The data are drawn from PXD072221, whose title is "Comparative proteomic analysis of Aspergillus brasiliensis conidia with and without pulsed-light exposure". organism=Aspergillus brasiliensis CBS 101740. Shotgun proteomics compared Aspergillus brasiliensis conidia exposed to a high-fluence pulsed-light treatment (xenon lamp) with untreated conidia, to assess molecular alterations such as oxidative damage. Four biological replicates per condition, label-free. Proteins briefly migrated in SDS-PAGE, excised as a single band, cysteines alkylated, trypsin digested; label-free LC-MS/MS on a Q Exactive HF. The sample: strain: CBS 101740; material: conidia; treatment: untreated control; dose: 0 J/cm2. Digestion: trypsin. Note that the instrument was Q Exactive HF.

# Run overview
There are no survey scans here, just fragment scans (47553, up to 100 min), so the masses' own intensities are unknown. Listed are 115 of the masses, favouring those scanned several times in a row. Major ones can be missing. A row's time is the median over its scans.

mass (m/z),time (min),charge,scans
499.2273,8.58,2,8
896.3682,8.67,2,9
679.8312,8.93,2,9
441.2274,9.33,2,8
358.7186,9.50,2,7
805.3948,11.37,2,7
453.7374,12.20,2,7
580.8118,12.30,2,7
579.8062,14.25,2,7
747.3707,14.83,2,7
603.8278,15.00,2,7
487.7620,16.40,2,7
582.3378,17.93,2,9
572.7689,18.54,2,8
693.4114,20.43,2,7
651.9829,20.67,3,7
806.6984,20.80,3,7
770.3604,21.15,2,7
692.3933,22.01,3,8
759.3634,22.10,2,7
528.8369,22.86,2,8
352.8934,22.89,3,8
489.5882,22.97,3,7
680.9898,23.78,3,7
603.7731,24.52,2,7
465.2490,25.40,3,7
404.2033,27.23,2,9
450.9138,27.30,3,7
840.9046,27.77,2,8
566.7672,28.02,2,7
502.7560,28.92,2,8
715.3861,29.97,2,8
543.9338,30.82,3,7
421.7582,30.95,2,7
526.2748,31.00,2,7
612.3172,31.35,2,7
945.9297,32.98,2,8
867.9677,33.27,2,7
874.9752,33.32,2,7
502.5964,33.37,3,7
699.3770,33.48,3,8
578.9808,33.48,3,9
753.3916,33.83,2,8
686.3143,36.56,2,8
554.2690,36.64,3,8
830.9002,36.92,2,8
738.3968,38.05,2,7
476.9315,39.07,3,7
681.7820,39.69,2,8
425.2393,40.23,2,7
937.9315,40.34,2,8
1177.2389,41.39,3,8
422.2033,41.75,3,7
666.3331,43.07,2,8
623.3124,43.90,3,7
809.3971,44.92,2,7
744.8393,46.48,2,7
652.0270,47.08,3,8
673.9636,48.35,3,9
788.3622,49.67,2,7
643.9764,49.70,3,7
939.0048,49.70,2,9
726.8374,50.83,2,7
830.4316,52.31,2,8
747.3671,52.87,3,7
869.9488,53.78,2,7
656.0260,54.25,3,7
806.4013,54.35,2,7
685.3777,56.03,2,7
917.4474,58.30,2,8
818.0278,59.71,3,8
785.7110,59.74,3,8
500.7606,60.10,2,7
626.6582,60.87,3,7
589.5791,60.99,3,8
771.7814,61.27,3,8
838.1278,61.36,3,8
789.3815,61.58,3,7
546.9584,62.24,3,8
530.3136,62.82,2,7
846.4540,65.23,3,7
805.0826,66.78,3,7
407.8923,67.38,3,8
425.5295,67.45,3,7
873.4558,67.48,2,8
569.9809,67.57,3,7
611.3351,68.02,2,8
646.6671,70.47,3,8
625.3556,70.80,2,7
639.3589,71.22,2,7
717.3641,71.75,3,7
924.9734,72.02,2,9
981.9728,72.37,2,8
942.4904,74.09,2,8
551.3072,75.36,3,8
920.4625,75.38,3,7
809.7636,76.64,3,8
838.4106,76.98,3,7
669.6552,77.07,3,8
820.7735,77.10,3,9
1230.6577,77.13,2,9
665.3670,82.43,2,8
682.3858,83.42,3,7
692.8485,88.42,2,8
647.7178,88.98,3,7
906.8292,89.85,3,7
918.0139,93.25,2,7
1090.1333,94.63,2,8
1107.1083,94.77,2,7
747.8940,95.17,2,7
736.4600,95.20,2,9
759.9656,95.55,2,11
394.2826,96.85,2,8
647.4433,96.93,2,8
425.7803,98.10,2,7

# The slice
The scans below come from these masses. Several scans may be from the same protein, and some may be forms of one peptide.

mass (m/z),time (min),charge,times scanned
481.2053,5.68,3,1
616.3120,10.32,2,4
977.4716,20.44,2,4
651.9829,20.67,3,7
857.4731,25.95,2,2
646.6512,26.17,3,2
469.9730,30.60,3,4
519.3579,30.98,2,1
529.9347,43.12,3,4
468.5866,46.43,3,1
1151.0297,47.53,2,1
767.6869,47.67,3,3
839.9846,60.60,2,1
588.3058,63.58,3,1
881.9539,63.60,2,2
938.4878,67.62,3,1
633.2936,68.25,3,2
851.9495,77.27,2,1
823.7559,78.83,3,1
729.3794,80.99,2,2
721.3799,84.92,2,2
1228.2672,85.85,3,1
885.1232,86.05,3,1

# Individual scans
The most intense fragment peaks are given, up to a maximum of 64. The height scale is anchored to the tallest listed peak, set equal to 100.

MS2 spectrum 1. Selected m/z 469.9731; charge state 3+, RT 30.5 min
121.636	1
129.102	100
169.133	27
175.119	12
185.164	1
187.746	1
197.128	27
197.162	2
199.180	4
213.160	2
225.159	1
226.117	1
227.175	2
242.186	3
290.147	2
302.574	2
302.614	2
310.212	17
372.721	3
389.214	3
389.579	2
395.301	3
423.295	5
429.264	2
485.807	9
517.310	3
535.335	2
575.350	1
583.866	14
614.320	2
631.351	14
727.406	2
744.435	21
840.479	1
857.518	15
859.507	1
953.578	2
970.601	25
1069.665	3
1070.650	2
Fragment annotation: 175.119 = y1 +R; 290.147 = y2 +D; 389.214 = y3 +V; 517.310 = y4 +K; 631.351 = y5 +N; 744.435 = y6 +I; 372.721 = y6++; 857.518 = y7 +I; 429.264 = y7++; 970.601 = y8 +L; 485.807 = y8++; 1069.665 = y9 +V; 535.335 = y9++; 583.866 = y10++ +P; 389.579 = y10+++; 242.186 = b2 +IK; 614.320 = y5-NH3; 727.406 = y6-NH3; 953.578 = y8-NH3; 575.350 = y10-NH3++; 225.159 = b2-NH3; 169.133 = int PV-CO; 185.164 = int VL-CO; 197.128 = int PV; 199.180 = int LI-CO; 213.160 = int VL; 227.175 = int LI; 310.212 = int PVL; 423.295 = int PVLI
Leading candidate: IKPVLIINKVDR
P(correct): 99%
Protein: Elongation factor 2 (ASPBRDRAFT_400991, A0A1L9UWY7)

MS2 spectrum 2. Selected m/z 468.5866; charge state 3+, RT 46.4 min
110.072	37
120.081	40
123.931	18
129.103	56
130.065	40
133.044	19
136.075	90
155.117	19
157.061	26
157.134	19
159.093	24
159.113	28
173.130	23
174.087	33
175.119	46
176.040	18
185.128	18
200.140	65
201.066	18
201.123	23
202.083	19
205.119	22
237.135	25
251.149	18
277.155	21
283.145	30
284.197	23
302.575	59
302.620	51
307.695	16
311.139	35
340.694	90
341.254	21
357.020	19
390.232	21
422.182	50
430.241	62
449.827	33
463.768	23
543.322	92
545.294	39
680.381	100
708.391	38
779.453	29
Fragment annotation: 175.119 = y1 +R; 430.241 = y4 +SAP; 543.322 = y5 +L; 680.381 = y6 +H; 340.694 = y6++; 779.453 = y7 +V; 390.232 = y7++; 463.768 = y8++ +F; 545.294 = y9++ +Y; 202.083 = b2 +NS; 174.087 = a2; 173.130 = int SI-CO; 201.123 = int SI; 237.135 = int VH; 251.149 = int HL; 277.155 = int IY; 283.145 = int YF-CO; 311.139 = int YF; 110.072 = Imm-H; 120.081 = Imm-F; 136.075 = Imm-Y
Leading candidate: NSIYFVHLSAPR
P(correct): 99%
Protein: EDC4-like protein pdc1 beta-propeller domain-containing protein (ASPBRDRAFT_42762, A0A1L9UMN5)

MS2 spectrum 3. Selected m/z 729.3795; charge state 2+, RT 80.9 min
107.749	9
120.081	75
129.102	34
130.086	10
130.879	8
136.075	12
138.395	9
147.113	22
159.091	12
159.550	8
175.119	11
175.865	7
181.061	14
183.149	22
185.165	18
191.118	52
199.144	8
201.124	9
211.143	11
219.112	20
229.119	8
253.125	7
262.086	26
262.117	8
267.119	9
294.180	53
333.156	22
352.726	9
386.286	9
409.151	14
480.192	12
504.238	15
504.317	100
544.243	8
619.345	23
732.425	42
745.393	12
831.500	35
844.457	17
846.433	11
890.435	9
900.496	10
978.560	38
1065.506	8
Fragment annotation: 147.113 = y1 +K; 294.180 = y2 +F; 504.317 = y4 +PI; 619.345 = y5 +D; 732.425 = y6 +L; 831.500 = y7 +V; 978.560 = y8 +F; 219.112 = b2 +AF; 333.156 = b3 +N; 480.192 = b4 +M(+15.99); 129.102 = y1-H2O; 130.086 = y1-NH3; 890.435 = b8-CH4SO; 191.118 = a2; 183.149 = int PI-CO; 201.124 = int LD-CO; 211.143 = int PI; 229.119 = int LD; 262.086 = int NM(+15.99); 262.117 = int FN; 409.151 = int FNM(+15.99); 120.081 = Imm-F
Leading candidate: AFNM(+15.99)FVLDPIFK
P(correct): 99%
Protein: Elongation factor 2 (ASPBRDRAFT_400991, A0A1L9UWY7)

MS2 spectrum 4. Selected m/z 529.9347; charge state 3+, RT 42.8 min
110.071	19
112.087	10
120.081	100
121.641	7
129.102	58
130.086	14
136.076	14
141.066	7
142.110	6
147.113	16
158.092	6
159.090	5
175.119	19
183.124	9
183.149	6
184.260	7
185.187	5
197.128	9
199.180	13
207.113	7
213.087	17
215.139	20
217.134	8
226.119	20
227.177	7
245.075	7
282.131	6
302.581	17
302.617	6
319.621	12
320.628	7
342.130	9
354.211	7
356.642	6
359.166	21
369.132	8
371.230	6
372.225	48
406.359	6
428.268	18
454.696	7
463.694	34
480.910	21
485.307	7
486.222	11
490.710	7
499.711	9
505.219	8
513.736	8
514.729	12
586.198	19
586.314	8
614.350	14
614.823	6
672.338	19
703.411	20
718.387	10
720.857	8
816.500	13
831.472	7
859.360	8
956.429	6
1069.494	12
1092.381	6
Fragment annotation: 147.113 = y1 +K; 372.225 = y3 +PQ; 485.307 = y4 +I; 614.350 = y5 +E; 428.268 = y7++ +LK; 614.823 = y10++ +EED; 672.338 = y11++ +D; 720.857 = y12++ +P; 480.910 = y12+++; 129.102 = y1-H2O; 130.086 = y1-NH3; 354.211 = y3-H2O; 956.429 = b8-H2O; 217.134 = a2; 342.130 = int PDE; 371.230 = int LKE; 586.198 = int PDEED; 120.081 = Imm-F
Leading candidate: FPDEEDLKEIPQK
P(correct): 99%
Protein: Elongation factor 2 (ASPBRDRAFT_400991, A0A1L9UWY7)

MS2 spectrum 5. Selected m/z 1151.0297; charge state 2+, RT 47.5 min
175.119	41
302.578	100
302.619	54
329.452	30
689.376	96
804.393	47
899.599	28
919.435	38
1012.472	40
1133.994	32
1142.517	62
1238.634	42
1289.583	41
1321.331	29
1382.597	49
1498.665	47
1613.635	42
Fragment annotation: 175.119 = y1 +R; 689.376 = y6; 804.393 = y7 +D; 919.435 = y8 +D; 1289.583 = y12; 1012.472 = b8; 1382.597 = b12; 1142.517 = parent-NH3++
Leading candidate: YRGETLYEGPTDDDC(+57.02)AIGIR
P(correct): 90%
Protein: Elongation factor 2 (ASPBRDRAFT_400991, A0A1L9UWY7)

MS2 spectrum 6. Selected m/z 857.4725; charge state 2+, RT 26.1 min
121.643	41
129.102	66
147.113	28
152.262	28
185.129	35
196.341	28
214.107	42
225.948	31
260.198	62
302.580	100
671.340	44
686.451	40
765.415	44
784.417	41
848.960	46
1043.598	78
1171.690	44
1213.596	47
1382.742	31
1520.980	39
Fragment annotation: 147.113 = y1 +K; 260.198 = y2 +L; 686.451 = y6; 1043.598 = y9 +DLE; 1171.690 = y10 +K; 765.415 = y13++ +NDE; 185.129 = b2 +LA; 671.340 = b6; 1213.596 = b11; 784.417 = b14++ +QLL; 129.102 = y1-H2O; 848.960 = parent-NH3++
Leading candidate: LANDEKDLEGKQLLK
P(correct): 99%
Protein: Elongation factor 2 (ASPBRDRAFT_400991, A0A1L9UWY7)

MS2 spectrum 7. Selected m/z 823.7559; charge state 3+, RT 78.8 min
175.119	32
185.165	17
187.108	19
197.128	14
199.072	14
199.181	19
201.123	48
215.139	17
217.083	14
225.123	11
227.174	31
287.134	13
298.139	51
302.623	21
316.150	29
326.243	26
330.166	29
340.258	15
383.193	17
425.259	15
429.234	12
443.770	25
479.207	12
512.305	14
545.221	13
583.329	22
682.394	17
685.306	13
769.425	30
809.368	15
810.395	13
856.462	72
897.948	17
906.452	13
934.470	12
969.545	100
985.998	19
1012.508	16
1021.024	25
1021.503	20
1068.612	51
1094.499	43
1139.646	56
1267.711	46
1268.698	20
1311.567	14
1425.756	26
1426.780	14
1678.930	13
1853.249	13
Fragment annotation: 175.119 = y1 +R; 425.259 = y3 +HL; 583.329 = y5 +AS; 682.394 = y6 +V; 769.425 = y7 +S; 856.462 = y8 +S; 969.545 = y9 +I; 1068.612 = y10 +V; 1139.646 = y11 +A; 1267.711 = y12 +Q; 1425.756 = y14 +SA; 906.452 = y17++ +QEE; 1021.024 = y20++ +ASA; 187.108 = b2 +VS; 316.150 = b3 +E; 429.234 = b4 +I; 897.948 = y17-NH3++; 1012.508 = y20-NH3++; 298.139 = b3-H2O; 199.072 = int SE-H2O; 201.123 = int IS; 217.083 = int SE; 287.134 = int SAQ; 330.166 = int SEI
Leading candidate: VSEIASAQEESAQAVISSVASHLR
P(correct): 99%
Protein: EDC4-like protein pdc1 beta-propeller domain-containing protein (ASPBRDRAFT_42762, A0A1L9UMN5)

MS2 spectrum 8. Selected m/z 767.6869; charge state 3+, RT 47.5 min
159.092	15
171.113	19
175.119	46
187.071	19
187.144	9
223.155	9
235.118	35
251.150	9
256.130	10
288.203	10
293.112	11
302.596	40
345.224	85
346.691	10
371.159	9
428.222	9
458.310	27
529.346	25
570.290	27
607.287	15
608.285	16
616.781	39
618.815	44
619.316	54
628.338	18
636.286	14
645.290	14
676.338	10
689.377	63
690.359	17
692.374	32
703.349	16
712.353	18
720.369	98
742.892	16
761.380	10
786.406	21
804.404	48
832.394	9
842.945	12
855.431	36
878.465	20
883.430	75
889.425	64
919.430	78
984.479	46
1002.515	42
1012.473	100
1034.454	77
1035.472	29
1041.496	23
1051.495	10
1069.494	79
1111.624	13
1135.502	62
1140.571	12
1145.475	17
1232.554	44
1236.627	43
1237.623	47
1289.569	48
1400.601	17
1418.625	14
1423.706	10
Same neutral mass as scan 5, at another charge and at about the same time. Shared peaks include that scan's b8, y1, y6, y7, y8 and y12.
Fragment annotation: 175.119 = y1 +R; 288.203 = y2 +I; 345.224 = y3 +G; 458.310 = y4 +I; 529.346 = y5 +A; 689.377 = y6 +C(+57.02); 804.404 = y7 +D; 919.430 = y8 +D; 1034.454 = y9 +D; 1135.502 = y10 +T; 1232.554 = y11 +P; 616.781 = y11++; 1289.569 = y12 +G; 645.290 = y12++; 1418.625 = y13 +E; 607.287 = b5; 720.369 = b6 +L; 883.430 = b7 +Y; 1012.473 = b8 +E; 1069.494 = b9 +G; 636.286 = y12-H2O++; 1400.601 = y13-H2O; 703.349 = b6-NH3; 1051.495 = b9-H2O; 692.374 = a6; 855.431 = a7; 984.479 = a8; 1041.496 = a9; 171.113 = int IG; 187.071 = int GE; 256.130 = int GPT; 293.112 = int YE; 371.159 = int GPTD
Leading candidate: YRGETLYEGPTDDDC(+57.02)AIGIR
P(correct): 99%
Protein: Elongation factor 2 (ASPBRDRAFT_400991, A0A1L9UWY7)

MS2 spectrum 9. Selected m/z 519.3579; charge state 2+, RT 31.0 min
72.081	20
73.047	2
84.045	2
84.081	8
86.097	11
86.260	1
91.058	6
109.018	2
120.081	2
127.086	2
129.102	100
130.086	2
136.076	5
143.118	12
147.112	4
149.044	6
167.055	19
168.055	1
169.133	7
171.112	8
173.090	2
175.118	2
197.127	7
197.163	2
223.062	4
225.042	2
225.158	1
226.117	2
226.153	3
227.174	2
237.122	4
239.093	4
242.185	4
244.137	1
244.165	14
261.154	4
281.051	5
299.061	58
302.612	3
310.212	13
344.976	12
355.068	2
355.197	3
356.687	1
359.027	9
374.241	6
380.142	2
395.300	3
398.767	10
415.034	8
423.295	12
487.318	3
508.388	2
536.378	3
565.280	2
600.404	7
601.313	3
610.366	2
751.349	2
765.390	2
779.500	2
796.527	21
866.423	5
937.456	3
Against scan 1, the neutral mass is about 370.20 Da lighter. Recurring here: that scan's b2. Moved by the same mass, divided by the ion's charge: scan 1's y4 to 147.112 (y1 here), y5 to 261.154 (y2 here), y6 to 374.241 (y3 here), y7 to 487.318 (y4 here), y7++ to 244.165 (y4++ here).
Fragment annotation: 147.112 = y1 +K; 261.154 = y2 +N; 374.241 = y3 +I; 487.318 = y4 +I; 244.165 = y4++; 600.404 = y5 +L; 796.527 = y7 +PV; 398.767 = y7++; 242.185 = b2 +IK; 129.102 = y1-H2O; 130.086 = y1-NH3; 779.500 = y7-NH3; 225.158 = b2-NH3; 310.212 = int PVL; 423.295 = int PVLI; 536.378 = int PVLII; 72.081 = Imm-V; 84.081 = Imm-K-NH3; 86.097 = Imm-L/I
Leading candidate: IKPVLIINK
P(correct): 99%
Protein: Elongation factor 2 (ASPBRDRAFT_400991, A0A1L9UWY7)

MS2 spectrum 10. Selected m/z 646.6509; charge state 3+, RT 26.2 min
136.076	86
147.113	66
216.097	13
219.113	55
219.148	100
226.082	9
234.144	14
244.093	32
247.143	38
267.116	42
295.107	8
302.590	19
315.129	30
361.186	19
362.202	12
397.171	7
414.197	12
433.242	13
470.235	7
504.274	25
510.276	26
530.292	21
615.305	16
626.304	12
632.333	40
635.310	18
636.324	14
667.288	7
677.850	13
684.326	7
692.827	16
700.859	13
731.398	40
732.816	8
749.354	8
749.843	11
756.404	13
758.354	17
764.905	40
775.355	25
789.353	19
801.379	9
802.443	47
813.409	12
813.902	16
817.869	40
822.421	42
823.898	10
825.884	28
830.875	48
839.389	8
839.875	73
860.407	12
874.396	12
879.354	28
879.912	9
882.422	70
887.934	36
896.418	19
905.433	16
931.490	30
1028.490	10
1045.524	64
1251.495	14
Fragment annotation: 147.113 = y1 +K; 530.292 = y9++; 636.324 = y11++ +PD; 764.905 = y13++ +TR; 510.276 = y13+++; 822.421 = y14++ +D; 887.934 = y15++ +M; 295.107 = b2 +YM; 667.288 = b5 +DTR; 879.354 = b7 +PD; 1251.495 = b10 +EQD; 732.816 = b12++ +RG; 789.353 = b13++ +I; 839.875 = b14++ +T; 896.418 = b15++ +I; 756.404 = y13-NH3++; 813.409 = y14-H2O++; 813.902 = y14-NH3++; 830.875 = b14-H2O++; 267.116 = a2; 470.235 = int DTRP; 136.076 = Imm-Y
Leading candidate: YMDTRPDEQDRGITIK
P(correct): 99%
Protein: Elongation factor 2 (ASPBRDRAFT_400991, A0A1L9UWY7)

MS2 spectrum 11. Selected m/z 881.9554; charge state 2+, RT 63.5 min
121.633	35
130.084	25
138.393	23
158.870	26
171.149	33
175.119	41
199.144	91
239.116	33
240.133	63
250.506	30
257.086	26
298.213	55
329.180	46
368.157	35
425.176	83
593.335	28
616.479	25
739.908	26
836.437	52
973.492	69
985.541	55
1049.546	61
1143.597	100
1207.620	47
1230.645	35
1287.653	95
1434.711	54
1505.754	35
Fragment annotation: 175.119 = y1 +R; 593.335 = y5; 836.437 = y7 +GW; 973.492 = y8 +H; 1143.597 = y10 +GL; 1230.645 = y11 +S; 1287.653 = y12 +G; 1434.711 = y13 +F; 1505.754 = y14 +A; 329.180 = b4; 240.133 = b3-H2O
Leading candidate: GTVAFGSGLHGWAFTVR
P(correct): 99%
Protein: Elongation factor 2 (ASPBRDRAFT_400991, A0A1L9UWY7)

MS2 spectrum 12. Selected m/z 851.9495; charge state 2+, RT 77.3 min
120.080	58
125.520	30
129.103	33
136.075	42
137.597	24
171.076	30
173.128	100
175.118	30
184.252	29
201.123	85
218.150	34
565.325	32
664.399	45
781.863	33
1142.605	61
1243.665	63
Fragment annotation: 218.150 = y2 +AK; 565.325 = y5 +YAL; 664.399 = y6 +V; 1142.605 = y10; 1243.665 = y11 +T; 201.123 = b2 +SL; 129.103 = y1-H2O; 173.128 = a2; 136.075 = Imm-Y
Leading candidate: SLTSATSDYIVYALAK
P(correct): 90%
Protein: EDC4-like protein pdc1 beta-propeller domain-containing protein (ASPBRDRAFT_42762, A0A1L9UMN5)

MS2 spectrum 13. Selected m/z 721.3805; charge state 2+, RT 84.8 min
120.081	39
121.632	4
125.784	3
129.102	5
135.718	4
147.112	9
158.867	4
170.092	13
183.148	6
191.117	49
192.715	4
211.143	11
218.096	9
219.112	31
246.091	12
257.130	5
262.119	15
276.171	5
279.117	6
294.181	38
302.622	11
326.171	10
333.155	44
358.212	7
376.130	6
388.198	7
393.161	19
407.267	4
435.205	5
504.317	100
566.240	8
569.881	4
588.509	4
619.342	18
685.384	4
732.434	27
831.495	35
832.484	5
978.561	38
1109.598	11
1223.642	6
Relative to scan 3, the neutral mass is about 16.00 Da lighter. Recurring here: scan 3's b3, y1, y2, y4, y5, y6, y7 and y8.
Fragment annotation: 147.112 = y1 +K; 294.181 = y2 +F; 407.267 = y3 +I; 504.317 = y4 +P; 619.342 = y5 +D; 732.434 = y6 +L; 831.495 = y7 +V; 978.561 = y8 +F; 1109.598 = y9 +M; 1223.642 = y10 +N; 219.112 = b2 +AF; 333.155 = b3 +N; 129.102 = y1-H2O; 276.171 = y2-H2O; 191.117 = a2; 183.148 = int PI-CO; 211.143 = int PI; 218.096 = int NM-CO; 246.091 = int NM; 262.119 = int FN; 279.117 = int MF; 326.171 = int LDP; 358.212 = int PIF; 393.161 = int FNM; 120.081 = Imm-F
Leading candidate: AFNMFVLDPIFK
P(correct): 99%
Protein: Elongation factor 2 (ASPBRDRAFT_400991, A0A1L9UWY7)

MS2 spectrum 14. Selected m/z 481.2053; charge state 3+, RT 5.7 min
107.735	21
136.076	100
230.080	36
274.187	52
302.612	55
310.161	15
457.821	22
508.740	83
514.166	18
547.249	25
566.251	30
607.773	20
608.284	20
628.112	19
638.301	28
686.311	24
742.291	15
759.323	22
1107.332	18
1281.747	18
Fragment annotation: 547.249 = y4; 759.323 = y6 +PD; 508.740 = y8++ +TR; 566.251 = y9++ +D; 742.291 = y6-NH3; 136.076 = Imm-Y
Leading candidate: YM(+15.99)DTRPDEQDR
P(correct): 90%
Protein: Elongation factor 2 (ASPBRDRAFT_400991, A0A1L9UWY7)

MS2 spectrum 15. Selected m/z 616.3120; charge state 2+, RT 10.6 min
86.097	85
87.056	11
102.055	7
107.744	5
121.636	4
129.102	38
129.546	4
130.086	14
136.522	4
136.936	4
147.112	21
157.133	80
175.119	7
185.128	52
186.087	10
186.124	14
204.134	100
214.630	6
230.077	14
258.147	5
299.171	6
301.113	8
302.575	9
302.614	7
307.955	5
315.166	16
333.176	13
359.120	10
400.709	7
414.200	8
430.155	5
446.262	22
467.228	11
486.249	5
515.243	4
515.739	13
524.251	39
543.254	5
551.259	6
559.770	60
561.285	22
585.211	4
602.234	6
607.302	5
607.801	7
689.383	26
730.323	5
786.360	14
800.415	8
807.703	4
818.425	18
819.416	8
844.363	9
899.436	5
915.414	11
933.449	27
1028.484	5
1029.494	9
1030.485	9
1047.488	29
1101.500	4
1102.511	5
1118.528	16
Relative to scan 6, the neutral mass is about 482.32 Da lighter. The peaks in common include scan 6's b2 and y1. Shifted by that mass, divided by the ion's charge: scan 6's b14++ to 543.254 (b10++ here), y6 to 204.134 (y2 here), y9 to 561.285 (y5 here), y10 to 689.383 (y6 here), y13++ to 524.251 (y9++ here).
Fragment annotation: 147.112 = y1 +K; 204.134 = y2 +G; 333.176 = y3 +E; 446.262 = y4 +L; 561.285 = y5 +D; 689.383 = y6 +K; 818.425 = y7 +E; 933.449 = y8 +D; 467.228 = y8++; 1047.488 = y9 +N; 524.251 = y9++; 1118.528 = y10 +A; 559.770 = y10++; 185.128 = b2 +LA; 299.171 = b3 +N; 414.200 = b4 +D; 786.360 = b7 +EKD; 899.436 = b8 +L; 1028.484 = b9 +E; 543.254 = b10++ +G; 129.102 = y1-H2O; 130.086 = y1-NH3; 186.124 = y2-H2O; 315.166 = y3-H2O; 800.415 = y7-H2O; 400.709 = y7-H2O++; 1029.494 = y9-H2O; 515.243 = y9-H2O++; 515.739 = y9-NH3++; 1101.500 = y10-NH3; 551.259 = y10-NH3++; 157.133 = a2; 607.302 = parent-H2O++; 607.801 = parent-NH3++; 186.087 = int AN; 230.077 = int ND; 301.113 = int AND; 359.120 = int NDE; 430.155 = int ANDE; 86.097 = Imm-L/I; 87.056 = Imm-N; 102.055 = Imm-E; 1102.511 = y10-NH3 isotope
Leading candidate: LANDEKDLEGK
P(correct): 99%
Protein: Elongation factor 2 (ASPBRDRAFT_400991, A0A1L9UWY7)

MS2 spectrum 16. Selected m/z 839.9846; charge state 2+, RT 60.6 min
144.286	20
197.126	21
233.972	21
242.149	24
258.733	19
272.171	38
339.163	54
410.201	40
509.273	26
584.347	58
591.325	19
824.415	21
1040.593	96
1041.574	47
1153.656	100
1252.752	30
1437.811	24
Fragment annotation: 272.171 = y2 +PR; 584.347 = y6; 1040.593 = y10; 1153.656 = y11 +I; 1252.752 = y12 +V; 1437.811 = y14 +NA; 242.149 = b2 +QL; 339.163 = b3-NH3; 410.201 = b4-NH3; 509.273 = b5-NH3; 197.126 = int VP
Leading candidate: QLNAVISQQIGGVVPR
P(correct): 90%
Protein: EDC4-like protein pdc1 beta-propeller domain-containing protein (ASPBRDRAFT_42762, A0A1L9UMN5)

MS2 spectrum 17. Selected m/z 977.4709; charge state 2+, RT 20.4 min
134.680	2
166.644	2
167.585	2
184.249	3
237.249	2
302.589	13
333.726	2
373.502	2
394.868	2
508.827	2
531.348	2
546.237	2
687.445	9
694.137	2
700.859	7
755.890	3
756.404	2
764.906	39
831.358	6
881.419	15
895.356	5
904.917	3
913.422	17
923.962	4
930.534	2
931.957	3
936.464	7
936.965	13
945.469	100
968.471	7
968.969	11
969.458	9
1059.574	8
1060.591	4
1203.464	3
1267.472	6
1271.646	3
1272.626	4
Against scan 10, the neutral mass is about 16.00 Da heavier. Shared peaks include scan 10's y13++. Moved by the same mass: scan 10's b7 to 895.356, b10 to 1267.472.
Fragment annotation: 531.348 = y5; 687.445 = y6 +R; 930.534 = y8 +QD; 1059.574 = y9 +E; 1271.646 = y11 +PD; 764.906 = y13++ +TR; 895.356 = b7; 1267.472 = b10 +EQD; 755.890 = y13-H2O++; 756.404 = y13-NH3++; 831.358 = b7-CH4SO; 945.469 = parent-CH4SO++; 968.471 = parent-H2O++; 968.969 = parent-NH3++
Leading candidate: YM(+15.99)DTRPDEQDRGITIK
P(correct): 90%
Protein: Elongation factor 2 (ASPBRDRAFT_400991, A0A1L9UWY7)

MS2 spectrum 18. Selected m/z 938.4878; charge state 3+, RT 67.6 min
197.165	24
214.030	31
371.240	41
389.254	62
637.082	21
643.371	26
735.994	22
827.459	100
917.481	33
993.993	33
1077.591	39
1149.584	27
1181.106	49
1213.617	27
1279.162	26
Fragment annotation: 643.371 = y6; 827.459 = y8 +PS; 1077.591 = y10 +HL; 389.254 = b3 +KFL; 993.993 = b17++; 371.240 = b3-H2O
Leading candidate: KFLPAADAM(+15.99)LEM(+15.99)IC(+57.02)IHLPSPVTAQK
P(correct): 60%
Protein: Elongation factor 2 (ASPBRDRAFT_400991, A0A1L9UWY7), if the peptide is right

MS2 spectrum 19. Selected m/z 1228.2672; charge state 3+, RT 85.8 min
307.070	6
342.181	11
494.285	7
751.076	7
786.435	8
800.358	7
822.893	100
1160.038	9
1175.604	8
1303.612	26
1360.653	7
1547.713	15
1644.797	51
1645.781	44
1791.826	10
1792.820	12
Fragment annotation: 1303.612 = y13; 1547.713 = y15 +PF; 1644.797 = y16 +P; 822.893 = y16++; 1791.826 = y17 +F; 1360.653 = b12; 1645.781 = b15-H2O; 342.181 = int FPP; 1792.820 = y17 isotope
Leading candidate: ADKDLFELDALESESLIFPPFPASDENTSGGQLK at M+2
P(correct): 60%
Protein: EDC4-like protein pdc1 beta-propeller domain-containing protein (ASPBRDRAFT_42762, A0A1L9UMN5), if the peptide is right

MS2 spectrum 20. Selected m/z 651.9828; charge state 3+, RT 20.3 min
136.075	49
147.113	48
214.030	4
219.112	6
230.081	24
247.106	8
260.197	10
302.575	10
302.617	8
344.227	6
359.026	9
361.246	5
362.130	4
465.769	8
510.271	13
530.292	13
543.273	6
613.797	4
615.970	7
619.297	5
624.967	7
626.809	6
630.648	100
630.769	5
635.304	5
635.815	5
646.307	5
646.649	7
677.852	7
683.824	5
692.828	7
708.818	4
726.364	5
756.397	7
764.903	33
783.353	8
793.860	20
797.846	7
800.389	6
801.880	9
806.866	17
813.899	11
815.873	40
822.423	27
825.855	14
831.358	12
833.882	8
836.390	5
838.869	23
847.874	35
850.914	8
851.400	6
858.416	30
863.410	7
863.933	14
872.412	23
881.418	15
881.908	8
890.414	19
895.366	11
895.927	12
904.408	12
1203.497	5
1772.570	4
Compared with scan 10, the neutral mass is about 16.00 Da heavier. Recurring here: that scan's y1, y9++, y13++, y13+++ and y14++. Moved by the same mass, divided by the ion's charge: that scan's b7 to 895.366, b14++ to 847.874, b15++ to 904.408, y15++ to 895.927.
Fragment annotation: 147.113 = y1 +K; 260.197 = y2 +I; 361.246 = y3 +T; 344.227 = y6++ +RGI; 465.769 = y8++ +QD; 530.292 = y9++ +E; 764.903 = y13++; 510.271 = y13+++; 822.423 = y14++ +D; 895.927 = y15++ +M(+15.99); 895.366 = b7; 847.874 = b14++; 904.408 = b15++ +I; 756.397 = y13-NH3++; 813.899 = y14-NH3++; 863.933 = y15-CH4SO++; 247.106 = b2-CH4SO; 831.358 = b7-CH4SO; 1203.497 = b10-CH4SO; 838.869 = b14-H2O++; 630.648 = parent-CH4SO+++; 646.307 = parent-NH3+++; 136.075 = Imm-Y
Leading candidate: YM(+15.99)DTRPDEQDRGITIK
P(correct): 99%
Protein: Elongation factor 2 (ASPBRDRAFT_400991, A0A1L9UWY7)

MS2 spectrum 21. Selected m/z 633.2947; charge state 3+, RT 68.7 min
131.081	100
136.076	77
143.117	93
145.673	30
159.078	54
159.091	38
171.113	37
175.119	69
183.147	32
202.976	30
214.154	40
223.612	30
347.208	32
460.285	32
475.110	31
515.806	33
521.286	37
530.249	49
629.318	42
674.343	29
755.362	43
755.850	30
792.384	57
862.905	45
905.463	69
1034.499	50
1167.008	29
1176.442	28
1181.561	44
Fragment annotation: 175.119 = y1 +R; 530.249 = y4 +MHS; 629.318 = y5 +V; 792.384 = y6 +Y; 905.463 = y7 +L; 1034.499 = y8 +E; 1181.561 = y9 +F; 159.078 = b2 +SA; 131.081 = a2; 143.117 = int GL-CO; 171.113 = int GL; 136.076 = Imm-Y
Leading candidate: SAGDESGLFELYVMHSR
P(correct): 99%
Protein: EDC4-like protein pdc1 beta-propeller domain-containing protein (ASPBRDRAFT_42762, A0A1L9UMN5)

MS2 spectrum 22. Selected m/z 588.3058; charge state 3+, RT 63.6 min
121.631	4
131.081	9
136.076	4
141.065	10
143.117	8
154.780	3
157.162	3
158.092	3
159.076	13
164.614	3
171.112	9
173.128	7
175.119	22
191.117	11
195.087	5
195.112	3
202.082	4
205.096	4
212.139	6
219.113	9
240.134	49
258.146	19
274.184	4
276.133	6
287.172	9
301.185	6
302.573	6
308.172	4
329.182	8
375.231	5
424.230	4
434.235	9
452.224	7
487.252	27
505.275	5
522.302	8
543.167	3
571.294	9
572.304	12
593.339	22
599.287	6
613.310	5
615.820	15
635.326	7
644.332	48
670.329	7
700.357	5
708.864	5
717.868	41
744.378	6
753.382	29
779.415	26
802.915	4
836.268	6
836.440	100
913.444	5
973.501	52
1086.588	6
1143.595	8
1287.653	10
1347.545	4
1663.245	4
Same neutral mass as scan 11, in a different charge state and at about the same time. Shared peaks include that scan's b4, y1, y5, y7, y8, y10 and y12.
Fragment annotation: 175.119 = y1 +R; 274.184 = y2 +V; 375.231 = y3 +T; 522.302 = y4 +F; 593.339 = y5 +A; 779.415 = y6 +W; 836.440 = y7 +G; 973.501 = y8 +H; 487.252 = y8++; 1086.588 = y9 +L; 1143.595 = y10 +G; 572.304 = y10++; 615.820 = y11++ +S; 1287.653 = y12 +G; 644.332 = y12++; 717.868 = y13++ +F; 753.382 = y14++ +A; 802.915 = y15++ +V; 159.076 = b2 +GT; 258.146 = b3 +V; 329.182 = b4 +A; 158.092 = y1-NH3; 505.275 = y4-NH3; 635.326 = y12-H2O++; 708.864 = y13-H2O++; 744.378 = y14-H2O++; 141.065 = b2-H2O; 240.134 = b3-H2O; 131.081 = a2; 301.185 = a4; 143.117 = int VA-CO; 171.112 = int VA; 191.117 = int AF-CO; 195.087 = int HG; 202.082 = int GSG; 205.096 = int FG; 219.113 = int AF; 276.133 = int AFG; 308.172 = int GLH
Leading candidate: GTVAFGSGLHGWAFTVR
P(correct): 99%
Protein: Elongation factor 2 (ASPBRDRAFT_400991, A0A1L9UWY7)

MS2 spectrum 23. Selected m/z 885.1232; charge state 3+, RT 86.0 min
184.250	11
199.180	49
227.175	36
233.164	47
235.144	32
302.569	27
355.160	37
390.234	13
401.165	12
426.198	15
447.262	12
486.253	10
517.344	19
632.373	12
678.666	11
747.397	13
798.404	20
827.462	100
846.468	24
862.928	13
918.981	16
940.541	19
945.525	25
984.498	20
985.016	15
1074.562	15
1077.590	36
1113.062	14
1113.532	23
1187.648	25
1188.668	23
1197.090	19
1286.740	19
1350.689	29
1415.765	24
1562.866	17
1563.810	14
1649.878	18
Fragment annotation: 447.262 = y4; 827.462 = y8; 940.541 = y9 +L; 1077.590 = y10 +H; 1350.689 = y12 +C(+57.02)I; 918.981 = y16++; 984.498 = y17++ +M; 1113.062 = y20++ +ADA; 1197.090 = y22++ +PA; 798.404 = y22+++; 233.164 = a2; 355.160 = int PAAD; 426.198 = int PAADA
Leading candidate: FLPAADAMLEMIC(+57.02)IHLPSPVTAQK
P(correct): 90%
Protein: Elongation factor 2 (ASPBRDRAFT_400991, A0A1L9UWY7)
Probably co-isolated: LIYVDDGILSFEVLEVVDDKTIR, 3+, precursor 884.48. Ions: 227.175 = b2; 390.234 = b3; 517.344 = y4; 632.373 = y5; 747.397 = y6; 846.468 = y7; 945.525 = y8; 1187.648 = y10; 1415.765 = y12

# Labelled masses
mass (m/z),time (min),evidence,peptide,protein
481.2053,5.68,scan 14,YM(+15.99)DTRPDEQDR,Elongation factor 2 (A0A1L9UWY7)
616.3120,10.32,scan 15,LANDEKDLEGK,Elongation factor 2 (A0A1L9UWY7)
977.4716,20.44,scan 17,YM(+15.99)DTRPDEQDRGITIK,Elongation factor 2 (A0A1L9UWY7)
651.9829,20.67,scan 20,YM(+15.99)DTRPDEQDRGITIK,Elongation factor 2 (A0A1L9UWY7)
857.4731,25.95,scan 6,LANDEKDLEGKQLLK,Elongation factor 2 (A0A1L9UWY7)
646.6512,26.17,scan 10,YMDTRPDEQDRGITIK,Elongation factor 2 (A0A1L9UWY7)
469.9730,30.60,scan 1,IKPVLIINKVDR,Elongation factor 2 (A0A1L9UWY7)
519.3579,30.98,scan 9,IKPVLIINK,Elongation factor 2 (A0A1L9UWY7)
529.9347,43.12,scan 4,FPDEEDLKEIPQK,Elongation factor 2 (A0A1L9UWY7)
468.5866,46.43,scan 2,NSIYFVHLSAPR,EDC4-like protein pdc1 beta-propeller domain-containing protein (A0A1L9UMN5)
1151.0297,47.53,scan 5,YRGETLYEGPTDDDC(+57.02)AIGIR,Elongation factor 2 (A0A1L9UWY7)
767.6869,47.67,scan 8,YRGETLYEGPTDDDC(+57.02)AIGIR,Elongation factor 2 (A0A1L9UWY7)
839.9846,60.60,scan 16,QLNAVISQQIGGVVPR,EDC4-like protein pdc1 beta-propeller domain-containing protein (A0A1L9UMN5)
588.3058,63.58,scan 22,GTVAFGSGLHGWAFTVR,Elongation factor 2 (A0A1L9UWY7)
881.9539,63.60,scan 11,GTVAFGSGLHGWAFTVR,Elongation factor 2 (A0A1L9UWY7)
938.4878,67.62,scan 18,KFLPAADAM(+15.99)LEM(+15.99)IC(+57.02)IHLPSPVTAQK (uncertain),"Elongation factor 2 (A0A1L9UWY7), if the peptide is right"
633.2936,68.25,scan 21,SAGDESGLFELYVMHSR,EDC4-like protein pdc1 beta-propeller domain-containing protein (A0A1L9UMN5)
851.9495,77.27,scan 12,SLTSATSDYIVYALAK,EDC4-like protein pdc1 beta-propeller domain-containing protein (A0A1L9UMN5)
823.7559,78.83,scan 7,VSEIASAQEESAQAVISSVASHLR,EDC4-like protein pdc1 beta-propeller domain-containing protein (A0A1L9UMN5)
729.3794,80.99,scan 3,AFNM(+15.99)FVLDPIFK,Elongation factor 2 (A0A1L9UWY7)
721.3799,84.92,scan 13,AFNMFVLDPIFK,Elongation factor 2 (A0A1L9UWY7)
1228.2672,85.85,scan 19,ADKDLFELDALESESLIFPPFPASDENTSGGQLK at M+2 (uncertain),"EDC4-like protein pdc1 beta-propeller domain-containing protein (A0A1L9UMN5), if the peptide is right"
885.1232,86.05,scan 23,FLPAADAMLEMIC(+57.02)IHLPSPVTAQK,Elongation factor 2 (A0A1L9UWY7)

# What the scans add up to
- Scans 1, 3, 4, 5, 6, 8, 9, 10, 11, 13, 14, 15, 17, 20, 22 and 23: 11 peptides of Elongation factor 2 (ASPBRDRAFT_400991, A0A1L9UWY7). These scans cover residues 44-59, 69-81, 140-151, 196-212, 261-272, 296-310 and 316-359 of its 832 residues. Scan 18 may belong here too.
- Scans 2, 7, 12, 16 and 21: 5 peptides of EDC4-like protein pdc1 beta-propeller domain-containing protein (ASPBRDRAFT_42762, A0A1L9UMN5). These scans cover residues 419-442, 550-565, 862-873, 929-945 and 1241-1256 of its 1544 residues. Scan 19 may belong here too.